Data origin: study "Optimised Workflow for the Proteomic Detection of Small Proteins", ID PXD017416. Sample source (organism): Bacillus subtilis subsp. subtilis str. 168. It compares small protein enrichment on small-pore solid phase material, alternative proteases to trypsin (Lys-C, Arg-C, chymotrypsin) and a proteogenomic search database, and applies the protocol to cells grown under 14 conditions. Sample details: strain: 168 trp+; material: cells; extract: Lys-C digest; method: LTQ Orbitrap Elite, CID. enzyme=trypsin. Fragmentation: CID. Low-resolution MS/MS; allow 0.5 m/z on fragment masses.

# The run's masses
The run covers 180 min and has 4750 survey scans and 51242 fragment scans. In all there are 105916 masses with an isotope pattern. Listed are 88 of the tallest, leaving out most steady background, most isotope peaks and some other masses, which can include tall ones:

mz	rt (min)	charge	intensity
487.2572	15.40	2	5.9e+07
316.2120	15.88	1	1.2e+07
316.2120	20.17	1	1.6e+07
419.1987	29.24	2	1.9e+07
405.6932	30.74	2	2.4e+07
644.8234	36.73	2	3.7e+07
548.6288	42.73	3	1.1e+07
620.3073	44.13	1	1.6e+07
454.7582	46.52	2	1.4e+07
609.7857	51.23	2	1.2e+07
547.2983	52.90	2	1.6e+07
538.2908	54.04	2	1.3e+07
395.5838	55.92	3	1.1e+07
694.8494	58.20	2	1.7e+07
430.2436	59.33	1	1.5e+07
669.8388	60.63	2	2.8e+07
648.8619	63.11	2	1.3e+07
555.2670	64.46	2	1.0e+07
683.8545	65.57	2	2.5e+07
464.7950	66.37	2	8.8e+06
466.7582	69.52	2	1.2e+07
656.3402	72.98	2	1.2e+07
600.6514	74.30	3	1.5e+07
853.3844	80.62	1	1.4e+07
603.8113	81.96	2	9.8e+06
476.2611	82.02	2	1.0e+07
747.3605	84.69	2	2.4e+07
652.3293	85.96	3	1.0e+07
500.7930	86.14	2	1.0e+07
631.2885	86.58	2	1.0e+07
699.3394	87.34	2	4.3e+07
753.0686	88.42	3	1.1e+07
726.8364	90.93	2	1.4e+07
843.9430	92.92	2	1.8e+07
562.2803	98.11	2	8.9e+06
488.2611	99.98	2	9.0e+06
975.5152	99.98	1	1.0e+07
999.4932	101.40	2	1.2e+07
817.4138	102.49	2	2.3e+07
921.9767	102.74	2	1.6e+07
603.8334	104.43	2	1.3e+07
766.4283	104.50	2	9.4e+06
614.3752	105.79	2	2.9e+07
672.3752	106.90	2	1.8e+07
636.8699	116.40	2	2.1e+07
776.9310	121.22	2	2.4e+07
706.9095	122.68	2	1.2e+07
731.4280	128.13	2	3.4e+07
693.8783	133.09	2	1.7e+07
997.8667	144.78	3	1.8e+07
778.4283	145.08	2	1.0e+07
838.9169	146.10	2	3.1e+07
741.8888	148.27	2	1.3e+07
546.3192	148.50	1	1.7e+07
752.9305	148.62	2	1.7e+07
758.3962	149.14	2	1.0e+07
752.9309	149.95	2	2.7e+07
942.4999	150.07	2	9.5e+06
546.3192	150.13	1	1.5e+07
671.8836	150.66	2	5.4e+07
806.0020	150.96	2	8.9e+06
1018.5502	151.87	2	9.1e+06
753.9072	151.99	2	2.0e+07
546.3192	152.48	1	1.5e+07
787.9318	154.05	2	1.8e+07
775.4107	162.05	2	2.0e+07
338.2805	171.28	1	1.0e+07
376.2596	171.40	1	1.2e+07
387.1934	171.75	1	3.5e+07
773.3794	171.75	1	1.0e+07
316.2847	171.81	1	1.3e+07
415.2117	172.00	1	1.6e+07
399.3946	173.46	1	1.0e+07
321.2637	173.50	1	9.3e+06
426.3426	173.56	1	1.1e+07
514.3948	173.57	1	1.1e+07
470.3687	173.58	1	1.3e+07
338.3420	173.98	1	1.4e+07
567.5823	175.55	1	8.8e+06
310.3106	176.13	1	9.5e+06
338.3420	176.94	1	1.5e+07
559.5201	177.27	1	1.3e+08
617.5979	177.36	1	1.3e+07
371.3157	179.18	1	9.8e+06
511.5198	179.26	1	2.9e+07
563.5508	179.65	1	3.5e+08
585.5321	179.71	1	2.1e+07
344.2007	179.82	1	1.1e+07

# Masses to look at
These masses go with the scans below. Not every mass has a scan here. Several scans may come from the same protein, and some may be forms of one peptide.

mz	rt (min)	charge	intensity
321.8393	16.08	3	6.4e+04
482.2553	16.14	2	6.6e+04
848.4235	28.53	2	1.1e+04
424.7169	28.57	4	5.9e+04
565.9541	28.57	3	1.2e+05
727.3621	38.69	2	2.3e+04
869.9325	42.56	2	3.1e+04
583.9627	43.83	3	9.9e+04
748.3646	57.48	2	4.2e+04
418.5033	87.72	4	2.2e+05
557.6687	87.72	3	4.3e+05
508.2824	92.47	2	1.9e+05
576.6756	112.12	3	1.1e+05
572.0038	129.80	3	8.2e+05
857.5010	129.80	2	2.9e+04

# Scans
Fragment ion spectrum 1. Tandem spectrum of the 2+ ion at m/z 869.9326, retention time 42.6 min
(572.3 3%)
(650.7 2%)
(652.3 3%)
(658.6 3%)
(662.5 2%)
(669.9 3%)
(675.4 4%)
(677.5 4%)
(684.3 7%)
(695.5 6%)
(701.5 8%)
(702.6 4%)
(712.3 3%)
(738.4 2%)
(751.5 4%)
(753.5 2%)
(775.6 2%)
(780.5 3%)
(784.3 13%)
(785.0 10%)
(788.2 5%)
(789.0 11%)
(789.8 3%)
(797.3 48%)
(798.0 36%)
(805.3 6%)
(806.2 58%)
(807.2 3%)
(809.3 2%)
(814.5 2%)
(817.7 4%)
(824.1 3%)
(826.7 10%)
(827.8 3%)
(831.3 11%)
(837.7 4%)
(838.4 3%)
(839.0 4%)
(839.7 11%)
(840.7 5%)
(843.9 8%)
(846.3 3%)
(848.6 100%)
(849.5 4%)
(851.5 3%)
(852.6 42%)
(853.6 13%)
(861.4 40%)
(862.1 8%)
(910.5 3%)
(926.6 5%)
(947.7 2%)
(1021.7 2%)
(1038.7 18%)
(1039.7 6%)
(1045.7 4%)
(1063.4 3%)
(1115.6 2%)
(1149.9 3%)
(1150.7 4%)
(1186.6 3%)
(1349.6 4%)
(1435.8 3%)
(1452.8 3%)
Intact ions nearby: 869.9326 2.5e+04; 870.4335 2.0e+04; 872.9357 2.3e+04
Best candidate: [Carbamyl]-SRTALEMRTNYPEK - 70%
From: Large ribosomal subunit protein uL13 (rplM, P70974), if the peptide is right
Marked peaks: 751.5 [y_6] | 1038.7 [y_8] | 1452.8 [y_12] | 572.3 [b_5] | 701.5 [b_6] | 797.3 [b_13 2+] | 684.3 [b_6-NH3] | 814.5 [b_7-H2O] | 1186.6 [b_10-NH3] | 1349.6 [b_11-NH3] | 702.6 [b_6 isotope] | 1039.7 [y_8 isotope]

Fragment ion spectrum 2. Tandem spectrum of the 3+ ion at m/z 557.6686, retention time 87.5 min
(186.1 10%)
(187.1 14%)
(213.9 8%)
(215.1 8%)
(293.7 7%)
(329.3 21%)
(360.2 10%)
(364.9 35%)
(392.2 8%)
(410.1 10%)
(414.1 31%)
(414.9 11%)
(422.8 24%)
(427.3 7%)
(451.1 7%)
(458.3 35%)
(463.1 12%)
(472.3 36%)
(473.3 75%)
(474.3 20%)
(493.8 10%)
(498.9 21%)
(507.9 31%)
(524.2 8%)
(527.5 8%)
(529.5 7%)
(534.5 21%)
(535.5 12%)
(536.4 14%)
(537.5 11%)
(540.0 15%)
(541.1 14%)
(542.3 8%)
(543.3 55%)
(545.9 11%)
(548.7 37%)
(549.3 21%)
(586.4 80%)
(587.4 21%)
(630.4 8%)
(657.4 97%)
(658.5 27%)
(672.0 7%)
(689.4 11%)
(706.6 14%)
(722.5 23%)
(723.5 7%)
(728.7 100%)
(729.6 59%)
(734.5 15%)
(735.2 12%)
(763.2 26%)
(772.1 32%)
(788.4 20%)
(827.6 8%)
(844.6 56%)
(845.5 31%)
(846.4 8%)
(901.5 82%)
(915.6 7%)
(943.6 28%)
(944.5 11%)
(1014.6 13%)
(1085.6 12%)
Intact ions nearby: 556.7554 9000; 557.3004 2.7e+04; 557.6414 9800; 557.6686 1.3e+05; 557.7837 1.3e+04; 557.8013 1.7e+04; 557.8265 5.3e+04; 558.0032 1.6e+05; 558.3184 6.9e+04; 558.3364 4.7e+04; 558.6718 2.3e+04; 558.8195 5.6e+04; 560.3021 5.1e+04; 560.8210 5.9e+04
Best candidate: TLGRLSSEVAAILRGK - 99%
From: Large ribosomal subunit protein uL13 (rplM, P70974)
Marked peaks: 360.2 [y_3] | 473.3 [y_4] | 586.4 [y_5] | 293.7 [y_5 2+] | 657.4 [y_6] | 329.3 [y_6 2+] | 364.9 [y_7 2+] | 827.6 [y_8] | 844.6 [b_8] | 422.8 [b_8 2+] | 943.6 [b_9] | 472.3 [b_9 2+] | 1014.6 [b_10] | 507.9 [b_10 2+] | 1085.6 [b_11] | 543.3 [b_11 2+] | 734.5 [b_14 2+] | 763.2 [b_15 2+] | 186.1 [y_2-H2O] | 498.9 [b_10-H2O 2+] | 534.5 [b_11-H2O 2+] | 915.6 [a_9] | 187.1 [a_2 or y_2-NH3] | 215.1 [b_2 or b_4 2+] | 414.1 [y_8 2+ or b_8-H2O 2+] | 728.7 [y_7 or y_14 2+] | 474.3 [y_4 isotope] | 587.4 [y_5 isotope] | 658.5 [y_6 isotope] | 845.5 [b_8 isotope] | 944.5 [b_9 isotope]

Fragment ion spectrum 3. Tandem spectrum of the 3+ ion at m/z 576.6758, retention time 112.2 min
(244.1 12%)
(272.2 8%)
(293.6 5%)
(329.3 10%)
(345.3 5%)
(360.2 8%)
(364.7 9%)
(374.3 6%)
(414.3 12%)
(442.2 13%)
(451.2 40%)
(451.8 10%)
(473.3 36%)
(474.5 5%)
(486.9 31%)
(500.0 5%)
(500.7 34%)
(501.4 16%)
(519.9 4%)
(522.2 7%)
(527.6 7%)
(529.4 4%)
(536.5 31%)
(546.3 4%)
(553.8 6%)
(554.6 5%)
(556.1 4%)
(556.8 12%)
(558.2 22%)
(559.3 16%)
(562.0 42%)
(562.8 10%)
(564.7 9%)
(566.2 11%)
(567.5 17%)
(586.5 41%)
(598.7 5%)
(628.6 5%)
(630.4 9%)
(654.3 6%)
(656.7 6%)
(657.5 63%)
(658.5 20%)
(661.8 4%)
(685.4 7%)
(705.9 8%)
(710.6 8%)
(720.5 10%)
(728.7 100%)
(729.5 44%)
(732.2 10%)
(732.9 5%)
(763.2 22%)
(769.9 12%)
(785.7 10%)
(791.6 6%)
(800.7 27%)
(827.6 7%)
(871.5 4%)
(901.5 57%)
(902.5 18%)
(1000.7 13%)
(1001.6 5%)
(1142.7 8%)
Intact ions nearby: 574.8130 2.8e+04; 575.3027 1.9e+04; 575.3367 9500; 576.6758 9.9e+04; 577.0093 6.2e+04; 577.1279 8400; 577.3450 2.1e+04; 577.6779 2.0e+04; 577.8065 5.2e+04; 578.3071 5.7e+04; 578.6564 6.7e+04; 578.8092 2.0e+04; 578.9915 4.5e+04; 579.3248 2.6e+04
Compared with scan 2, this peptide measures about 57.02 Da heavier. The peaks in common include scan 2's y_3, y_4, y_5, y_6 and y_8. Shifted by that mass, divided by the ion's charge: that scan's b_8 to 901.5, b_8 2+ to 451.2, b_9 to 1000.7, b_9 2+ to 500.7, b_10 2+ to 536.5.
Best candidate: [Carbamidomethyl]-TLGRLSSEVAAILRGK - 85%
From: Large ribosomal subunit protein uL13 (rplM, P70974)
Marked peaks: 360.2 [y_3] | 473.3 [y_4] | 586.5 [y_5] | 657.5 [y_6] | 728.7 [y_7] | 827.6 [y_8] | 414.3 [y_8 2+] | 566.2 [y_11 2+] | 785.7 [y_15 2+] | 272.2 [b_2] | 329.3 [b_3] | 685.4 [b_6] | 901.5 [b_8] | 451.2 [b_8 2+] | 1000.7 [b_9] | 500.7 [b_9 2+] | 536.5 [b_10 2+] | 1142.7 [b_11] | 628.6 [b_12 2+] | 763.2 [b_14 2+] | 791.6 [b_15 2+] | 710.6 [y_7-H2O] | 244.1 [a_2] | 474.5 [y_4 isotope] | 658.5 [y_6 isotope] | 729.5 [y_7 isotope] | 902.5 [b_8 isotope] | 1001.6 [b_9 isotope]

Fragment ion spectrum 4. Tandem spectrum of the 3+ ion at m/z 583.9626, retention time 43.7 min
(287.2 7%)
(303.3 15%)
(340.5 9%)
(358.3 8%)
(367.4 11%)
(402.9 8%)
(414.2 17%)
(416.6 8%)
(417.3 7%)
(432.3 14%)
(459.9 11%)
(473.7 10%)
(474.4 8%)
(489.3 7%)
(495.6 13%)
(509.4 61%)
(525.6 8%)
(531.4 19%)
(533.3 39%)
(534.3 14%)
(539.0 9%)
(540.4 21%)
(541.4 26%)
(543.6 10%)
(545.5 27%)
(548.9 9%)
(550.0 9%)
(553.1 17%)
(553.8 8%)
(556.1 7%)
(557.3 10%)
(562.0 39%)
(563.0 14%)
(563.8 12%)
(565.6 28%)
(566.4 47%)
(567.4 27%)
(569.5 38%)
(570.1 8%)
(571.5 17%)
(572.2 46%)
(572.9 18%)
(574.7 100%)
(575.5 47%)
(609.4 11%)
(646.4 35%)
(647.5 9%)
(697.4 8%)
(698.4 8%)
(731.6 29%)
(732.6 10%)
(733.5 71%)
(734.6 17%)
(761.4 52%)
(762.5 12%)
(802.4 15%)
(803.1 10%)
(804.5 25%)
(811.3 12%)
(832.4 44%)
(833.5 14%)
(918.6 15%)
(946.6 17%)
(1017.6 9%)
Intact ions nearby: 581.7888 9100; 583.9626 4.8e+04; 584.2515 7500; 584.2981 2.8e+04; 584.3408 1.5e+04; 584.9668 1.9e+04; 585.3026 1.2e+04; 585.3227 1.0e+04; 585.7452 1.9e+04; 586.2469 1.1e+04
Best candidate: [Carbamyl]-MRTTPMANASTIERK - 80%
From: Large ribosomal subunit protein uL13 (rplM, P70974), if the peptide is right
Marked peaks: 303.3 [y_2] | 432.3 [y_3] | 545.5 [y_4] | 646.4 [y_5] | 733.5 [y_6] | 367.4 [y_6 2+] | 804.5 [y_7] | 402.9 [y_7 2+] | 918.6 [y_8] | 459.9 [y_8 2+] | 495.6 [y_9 2+] | 609.4 [y_11 2+] | 533.3 [b_4] | 761.4 [b_6] | 832.4 [b_7] | 946.6 [b_8] | 1017.6 [b_9] | 509.4 [b_9 2+] | 553.1 [b_10 2+] | 802.4 [b_14 2+] | 414.2 [b_3-H2O or y_3-H2O] | 534.3 [b_4 isotope] | 647.5 [y_5 isotope] | 734.6 [y_6 isotope] | 762.5 [b_6 isotope] | 833.5 [b_7 isotope]

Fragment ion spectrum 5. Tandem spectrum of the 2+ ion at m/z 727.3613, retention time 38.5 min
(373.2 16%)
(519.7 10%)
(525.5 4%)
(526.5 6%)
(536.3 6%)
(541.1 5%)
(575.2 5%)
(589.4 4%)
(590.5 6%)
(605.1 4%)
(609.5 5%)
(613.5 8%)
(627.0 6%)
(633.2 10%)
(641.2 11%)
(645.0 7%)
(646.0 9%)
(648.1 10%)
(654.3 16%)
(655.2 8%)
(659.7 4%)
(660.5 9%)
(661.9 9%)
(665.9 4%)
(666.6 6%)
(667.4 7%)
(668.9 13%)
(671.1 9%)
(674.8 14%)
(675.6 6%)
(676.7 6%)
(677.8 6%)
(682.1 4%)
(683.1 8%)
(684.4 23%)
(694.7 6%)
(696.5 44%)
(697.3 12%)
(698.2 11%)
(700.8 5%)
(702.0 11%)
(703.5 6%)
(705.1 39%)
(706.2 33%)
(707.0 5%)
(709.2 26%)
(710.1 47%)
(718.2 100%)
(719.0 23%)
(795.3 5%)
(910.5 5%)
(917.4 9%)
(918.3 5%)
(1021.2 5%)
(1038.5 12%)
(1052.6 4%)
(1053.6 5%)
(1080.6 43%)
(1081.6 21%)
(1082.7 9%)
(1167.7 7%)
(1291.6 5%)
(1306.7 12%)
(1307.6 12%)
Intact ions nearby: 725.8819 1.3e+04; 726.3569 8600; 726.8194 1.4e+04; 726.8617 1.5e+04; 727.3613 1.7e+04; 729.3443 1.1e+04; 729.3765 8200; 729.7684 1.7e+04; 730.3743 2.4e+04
Best candidate: TALEMRTNYPEK isolated at M+1 - 99%
From: Large ribosomal subunit protein uL13 (rplM, P70974)
Marked peaks: 373.2 [y_3] | 536.3 [y_4] | 1038.5 [y_8] | 1167.7 [y_9] | 641.2 [y_10 2+] | 917.4 [b_8] | 1080.6 [b_9] | 1306.7 [b_11] | 684.4 [b_6-H2O] | 1052.6 [a_9] | 718.2 [precursor-H2O 2+] | 918.3 [b_8 isotope] | 1081.6 [b_9 isotope] | 1307.6 [b_11 isotope]

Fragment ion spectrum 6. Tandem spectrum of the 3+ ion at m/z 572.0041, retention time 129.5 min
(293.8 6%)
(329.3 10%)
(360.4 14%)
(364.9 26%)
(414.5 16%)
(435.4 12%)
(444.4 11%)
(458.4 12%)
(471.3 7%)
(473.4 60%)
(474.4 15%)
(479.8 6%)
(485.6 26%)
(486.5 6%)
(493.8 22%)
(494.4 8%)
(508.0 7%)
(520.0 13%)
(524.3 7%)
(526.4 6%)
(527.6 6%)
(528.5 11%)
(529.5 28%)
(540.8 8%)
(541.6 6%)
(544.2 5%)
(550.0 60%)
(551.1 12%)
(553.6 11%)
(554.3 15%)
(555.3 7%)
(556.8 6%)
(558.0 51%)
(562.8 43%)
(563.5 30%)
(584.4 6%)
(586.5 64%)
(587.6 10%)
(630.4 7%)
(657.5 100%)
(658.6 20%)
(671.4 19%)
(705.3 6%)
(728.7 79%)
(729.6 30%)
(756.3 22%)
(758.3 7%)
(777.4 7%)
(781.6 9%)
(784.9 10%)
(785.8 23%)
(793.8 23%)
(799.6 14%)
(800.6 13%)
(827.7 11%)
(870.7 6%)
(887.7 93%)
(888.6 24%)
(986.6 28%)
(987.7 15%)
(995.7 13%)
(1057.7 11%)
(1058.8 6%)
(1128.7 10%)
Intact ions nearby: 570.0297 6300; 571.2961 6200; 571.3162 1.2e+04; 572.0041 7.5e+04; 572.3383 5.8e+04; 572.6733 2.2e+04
Compared with scan 3, this peptide measures about 14.02 Da lighter. The peaks in common include that scan's y_3, y_4, y_5, y_6, y_7, y_8, y_8 2+ and y_15 2+. Shifted by that mass, divided by the ion's charge: scan 3's b_6 to 671.4, b_8 to 887.7, b_8 2+ to 444.4, b_9 to 986.6, b_9 2+ to 493.8.
Best candidate: [Carbamyl]-TLGRLSSEVAAILRGK - 85%
From: Large ribosomal subunit protein uL13 (rplM, P70974)
Marked peaks: 360.4 [y_3] | 473.4 [y_4] | 586.5 [y_5] | 293.8 [y_5 2+] | 657.5 [y_6] | 329.3 [y_6 2+] | 728.7 [y_7] | 364.9 [y_7 2+] | 827.7 [y_8] | 414.5 [y_8 2+] | 785.8 [y_15 2+] | 471.3 [b_4] | 584.4 [b_5] | 671.4 [b_6] | 887.7 [b_8] | 444.4 [b_8 2+] | 986.6 [b_9] | 493.8 [b_9 2+] | 1057.7 [b_10] | 529.5 [b_10 2+] | 1128.7 [b_11] | 756.3 [b_14 2+] | 435.4 [b_8-H2O 2+] | 474.4 [y_4 isotope] | 587.6 [y_5 isotope] | 658.6 [y_6 isotope] | 729.6 [y_7 isotope] | 888.6 [b_8 isotope] | 987.7 [b_9 isotope] | 1058.8 [b_10 isotope]

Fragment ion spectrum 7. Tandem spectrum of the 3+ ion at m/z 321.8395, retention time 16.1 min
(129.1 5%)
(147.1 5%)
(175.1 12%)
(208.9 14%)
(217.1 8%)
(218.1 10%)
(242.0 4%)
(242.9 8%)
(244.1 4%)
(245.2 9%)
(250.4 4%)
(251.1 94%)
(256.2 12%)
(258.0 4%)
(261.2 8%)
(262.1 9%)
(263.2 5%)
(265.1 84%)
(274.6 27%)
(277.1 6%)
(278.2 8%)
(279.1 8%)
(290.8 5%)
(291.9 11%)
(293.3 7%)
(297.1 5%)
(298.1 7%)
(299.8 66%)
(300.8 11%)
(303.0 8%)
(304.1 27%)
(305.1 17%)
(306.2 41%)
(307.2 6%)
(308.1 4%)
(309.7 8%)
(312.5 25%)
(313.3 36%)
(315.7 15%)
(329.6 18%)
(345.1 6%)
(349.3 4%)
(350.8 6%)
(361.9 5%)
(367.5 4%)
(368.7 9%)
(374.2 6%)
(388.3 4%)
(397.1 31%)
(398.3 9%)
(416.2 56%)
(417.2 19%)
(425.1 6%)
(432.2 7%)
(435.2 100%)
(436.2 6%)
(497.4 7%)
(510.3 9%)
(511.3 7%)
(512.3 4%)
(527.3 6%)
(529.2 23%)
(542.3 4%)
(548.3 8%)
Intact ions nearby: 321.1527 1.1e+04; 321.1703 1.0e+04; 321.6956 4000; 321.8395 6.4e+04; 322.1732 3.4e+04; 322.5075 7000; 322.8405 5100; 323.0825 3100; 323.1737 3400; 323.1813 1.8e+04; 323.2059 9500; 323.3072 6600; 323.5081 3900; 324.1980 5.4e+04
Best candidate: SRTALEMR - 99%
From: Large ribosomal subunit protein uL13 (rplM, P70974)
Marked peaks: 175.1 [y_1] | 306.2 [y_2] | 435.2 [y_3] | 218.1 [y_3 2+] | 548.3 [y_4] | 274.6 [y_4 2+] | 345.1 [b_3] | 416.2 [b_4] | 208.9 [b_4 2+] | 529.2 [b_5] | 265.1 [b_5 2+] | 329.6 [b_6 2+] | 256.2 [b_5-H2O 2+] | 436.2 [y_3 isotope]

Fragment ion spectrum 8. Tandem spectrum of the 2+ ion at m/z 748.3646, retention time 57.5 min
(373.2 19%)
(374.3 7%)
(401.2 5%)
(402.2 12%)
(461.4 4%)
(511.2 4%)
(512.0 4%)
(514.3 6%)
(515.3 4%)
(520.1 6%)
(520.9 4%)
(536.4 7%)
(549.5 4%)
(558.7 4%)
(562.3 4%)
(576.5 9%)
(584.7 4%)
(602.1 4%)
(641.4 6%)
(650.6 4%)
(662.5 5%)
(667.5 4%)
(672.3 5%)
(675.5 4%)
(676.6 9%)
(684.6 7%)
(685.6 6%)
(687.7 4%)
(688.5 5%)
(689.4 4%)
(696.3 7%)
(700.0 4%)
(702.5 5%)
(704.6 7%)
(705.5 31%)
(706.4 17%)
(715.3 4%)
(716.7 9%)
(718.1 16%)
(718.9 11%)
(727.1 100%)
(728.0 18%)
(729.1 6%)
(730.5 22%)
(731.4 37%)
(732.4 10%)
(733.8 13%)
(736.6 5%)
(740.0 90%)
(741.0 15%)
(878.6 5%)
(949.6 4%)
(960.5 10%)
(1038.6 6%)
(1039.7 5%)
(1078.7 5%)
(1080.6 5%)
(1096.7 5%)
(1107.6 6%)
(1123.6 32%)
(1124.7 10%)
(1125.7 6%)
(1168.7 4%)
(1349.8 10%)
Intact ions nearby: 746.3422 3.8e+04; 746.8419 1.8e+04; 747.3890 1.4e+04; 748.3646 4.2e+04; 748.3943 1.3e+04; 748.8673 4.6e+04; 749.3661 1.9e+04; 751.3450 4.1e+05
Best candidate: [Carbamyl]-TALEMRTNYPEK - 70%
From: Large ribosomal subunit protein uL13 (rplM, P70974), if the peptide is right
Marked peaks: 373.2 [y_3] | 536.4 [y_4] | 1038.6 [y_8] | 676.6 [y_11 2+] | 960.5 [b_8] | 1123.6 [b_9] | 1349.8 [b_11] | 1124.7 [b_9 isotope]

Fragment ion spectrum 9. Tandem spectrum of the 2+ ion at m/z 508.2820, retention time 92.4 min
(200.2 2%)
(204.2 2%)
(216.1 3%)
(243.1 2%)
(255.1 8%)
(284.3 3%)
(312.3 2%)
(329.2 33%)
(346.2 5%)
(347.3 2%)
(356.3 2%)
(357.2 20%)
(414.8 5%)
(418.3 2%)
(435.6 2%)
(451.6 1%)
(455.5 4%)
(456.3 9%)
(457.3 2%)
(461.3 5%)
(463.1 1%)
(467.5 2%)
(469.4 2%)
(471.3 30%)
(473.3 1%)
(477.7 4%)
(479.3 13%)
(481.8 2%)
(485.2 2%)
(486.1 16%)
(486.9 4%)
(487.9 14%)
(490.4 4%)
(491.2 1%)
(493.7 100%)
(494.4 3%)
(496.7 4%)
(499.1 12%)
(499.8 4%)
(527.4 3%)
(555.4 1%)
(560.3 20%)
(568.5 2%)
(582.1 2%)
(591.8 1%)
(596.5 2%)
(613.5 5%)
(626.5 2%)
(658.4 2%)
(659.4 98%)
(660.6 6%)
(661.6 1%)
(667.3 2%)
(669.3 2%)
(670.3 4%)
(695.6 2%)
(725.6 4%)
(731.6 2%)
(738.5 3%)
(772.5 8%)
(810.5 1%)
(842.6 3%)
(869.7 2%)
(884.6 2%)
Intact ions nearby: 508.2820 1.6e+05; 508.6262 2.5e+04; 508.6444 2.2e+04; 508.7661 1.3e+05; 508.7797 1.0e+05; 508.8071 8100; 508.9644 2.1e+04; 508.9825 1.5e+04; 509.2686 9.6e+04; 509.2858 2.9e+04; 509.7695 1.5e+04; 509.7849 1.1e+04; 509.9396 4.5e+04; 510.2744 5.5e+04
Best candidate: [Carbamidomethyl]-WLVVDAAGK - 75%
From: Large ribosomal subunit protein uL13 (rplM, P70974), if the peptide is right
Marked peaks: 346.2 [y_4] | 461.3 [y_5] | 560.3 [y_6] | 659.4 [y_7] | 772.5 [y_8] | 357.2 [b_2] | 456.3 [b_3] | 670.3 [b_5] | 216.1 [a_1] | 329.2 [a_2] | 527.4 [a_4] | 499.1 [precursor-H2O 2+] | 457.3 [b_3 isotope]

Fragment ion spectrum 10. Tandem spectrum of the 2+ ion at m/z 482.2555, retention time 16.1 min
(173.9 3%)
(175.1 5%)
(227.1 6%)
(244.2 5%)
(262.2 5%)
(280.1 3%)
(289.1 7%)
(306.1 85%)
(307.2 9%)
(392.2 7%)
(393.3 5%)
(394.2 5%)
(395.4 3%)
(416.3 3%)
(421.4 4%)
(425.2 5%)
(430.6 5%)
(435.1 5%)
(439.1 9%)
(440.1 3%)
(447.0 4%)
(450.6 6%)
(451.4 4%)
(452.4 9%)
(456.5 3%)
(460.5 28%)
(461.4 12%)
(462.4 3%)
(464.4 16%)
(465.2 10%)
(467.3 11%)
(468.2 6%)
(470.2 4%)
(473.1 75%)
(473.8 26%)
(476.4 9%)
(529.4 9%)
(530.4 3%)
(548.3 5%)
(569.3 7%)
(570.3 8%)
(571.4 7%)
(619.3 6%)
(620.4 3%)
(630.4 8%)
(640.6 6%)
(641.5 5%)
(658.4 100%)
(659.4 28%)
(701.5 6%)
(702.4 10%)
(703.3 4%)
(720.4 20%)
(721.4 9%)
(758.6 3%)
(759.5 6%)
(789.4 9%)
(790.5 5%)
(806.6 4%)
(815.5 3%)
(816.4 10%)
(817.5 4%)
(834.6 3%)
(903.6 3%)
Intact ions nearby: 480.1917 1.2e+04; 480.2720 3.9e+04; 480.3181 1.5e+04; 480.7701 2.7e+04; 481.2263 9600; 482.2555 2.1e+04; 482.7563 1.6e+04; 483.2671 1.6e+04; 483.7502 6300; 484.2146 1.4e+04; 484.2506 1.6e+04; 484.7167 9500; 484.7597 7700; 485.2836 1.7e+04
Same neutral mass as scan 7, at another charge and at about the same time. Shared peaks include scan 7's b_4, b_5, y_1, y_2, y_3 and y_4.
Best candidate: SRTALEMR - 99%
From: Large ribosomal subunit protein uL13 (rplM, P70974)
Marked peaks: 175.1 [y_1] | 306.1 [y_2] | 435.1 [y_3] | 548.3 [y_4] | 619.3 [y_5] | 720.4 [y_6] | 439.1 [y_7 2+] | 244.2 [b_2] | 416.3 [b_4] | 529.4 [b_5] | 658.4 [b_6] | 789.4 [b_7] | 289.1 [y_2-NH3] | 702.4 [y_6-H2O] | 227.1 [b_2-NH3] | 630.4 [a_6] | 473.1 [precursor-H2O 2+] | 620.4 [y_5 isotope] | 659.4 [b_6 isotope] | 721.4 [y_6 isotope] | 790.5 [b_7 isotope]

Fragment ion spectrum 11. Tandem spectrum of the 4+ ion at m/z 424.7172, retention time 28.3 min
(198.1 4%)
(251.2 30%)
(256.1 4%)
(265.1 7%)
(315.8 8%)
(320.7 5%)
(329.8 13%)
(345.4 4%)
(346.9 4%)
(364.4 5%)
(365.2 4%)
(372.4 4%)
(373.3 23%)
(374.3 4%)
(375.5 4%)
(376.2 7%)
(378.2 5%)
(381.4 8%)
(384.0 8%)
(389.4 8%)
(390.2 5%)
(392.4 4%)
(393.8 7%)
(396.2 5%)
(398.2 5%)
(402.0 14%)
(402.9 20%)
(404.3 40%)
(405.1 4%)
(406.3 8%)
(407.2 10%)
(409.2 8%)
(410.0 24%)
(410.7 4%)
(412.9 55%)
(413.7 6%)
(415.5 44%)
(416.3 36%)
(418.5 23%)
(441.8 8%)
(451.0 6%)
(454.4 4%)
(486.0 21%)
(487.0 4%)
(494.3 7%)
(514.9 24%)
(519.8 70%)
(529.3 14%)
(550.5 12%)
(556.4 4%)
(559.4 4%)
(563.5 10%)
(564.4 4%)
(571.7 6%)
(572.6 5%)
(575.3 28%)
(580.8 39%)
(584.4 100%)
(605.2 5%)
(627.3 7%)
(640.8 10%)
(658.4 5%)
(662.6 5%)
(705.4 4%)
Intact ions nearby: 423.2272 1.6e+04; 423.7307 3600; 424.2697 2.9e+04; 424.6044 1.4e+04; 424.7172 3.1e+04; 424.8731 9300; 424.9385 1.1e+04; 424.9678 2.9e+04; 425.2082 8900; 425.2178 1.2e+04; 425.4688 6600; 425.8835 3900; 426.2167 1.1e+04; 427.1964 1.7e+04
Against scan 7, the neutral mass is about 732.34 Da heavier. Shared peaks include scan 7's b_3, b_4, b_5 and b_6 2+. Shifted by that mass, divided by the ion's charge: scan 7's y_3 2+ to 584.4 (y_9 2+ here), y_4 2+ to 640.8 (y_10 2+ here).
Best candidate: SRTALEMRTNYPEK - 99%
From: Large ribosomal subunit protein uL13 (rplM, P70974)
Marked peaks: 373.3 [y_3] | 454.4 [y_7 2+] | 519.8 [y_8 2+] | 584.4 [y_9 2+] | 640.8 [y_10 2+] | 345.4 [b_3] | 416.3 [b_4] | 529.3 [b_5] | 658.4 [b_6] | 329.8 [b_6 2+] | 580.8 [b_10 2+] | 575.3 [y_9-H2O 2+] | 514.9 [b_9-H2O 2+] | 374.3 [y_3 isotope]

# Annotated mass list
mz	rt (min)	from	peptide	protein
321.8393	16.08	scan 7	SRTALEMR	rplM
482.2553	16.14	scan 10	SRTALEMR	rplM
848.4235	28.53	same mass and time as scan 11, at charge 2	SRTALEMRTNYPEK	rplM
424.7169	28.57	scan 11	SRTALEMRTNYPEK	rplM
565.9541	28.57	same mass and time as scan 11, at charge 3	SRTALEMRTNYPEK	rplM
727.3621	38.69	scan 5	TALEMRTNYPEK isolated at M+1	rplM
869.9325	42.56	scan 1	[Carbamyl]-SRTALEMRTNYPEK (uncertain)	rplM, if the peptide is right
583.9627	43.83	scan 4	[Carbamyl]-MRTTPMANASTIERK (uncertain)	rplM, if the peptide is right
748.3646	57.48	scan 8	[Carbamyl]-TALEMRTNYPEK (uncertain)	rplM, if the peptide is right
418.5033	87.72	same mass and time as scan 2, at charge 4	TLGRLSSEVAAILRGK	rplM
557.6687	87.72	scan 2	TLGRLSSEVAAILRGK	rplM
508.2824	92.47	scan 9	[Carbamidomethyl]-WLVVDAAGK (uncertain)	rplM, if the peptide is right
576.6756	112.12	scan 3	[Carbamidomethyl]-TLGRLSSEVAAILRGK	rplM
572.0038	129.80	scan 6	[Carbamyl]-TLGRLSSEVAAILRGK	rplM
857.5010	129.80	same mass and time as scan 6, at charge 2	[Carbamyl]-TLGRLSSEVAAILRGK	rplM

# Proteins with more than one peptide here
- Scans 2, 3, 5, 6, 7, 10 and 11: 4 peptides of Large ribosomal subunit protein uL13 (rplM, P70974). These scans cover residues 25-40 and 87-100 of its 145 residues. Scans 1, 4, 8 and 9 may belong here too.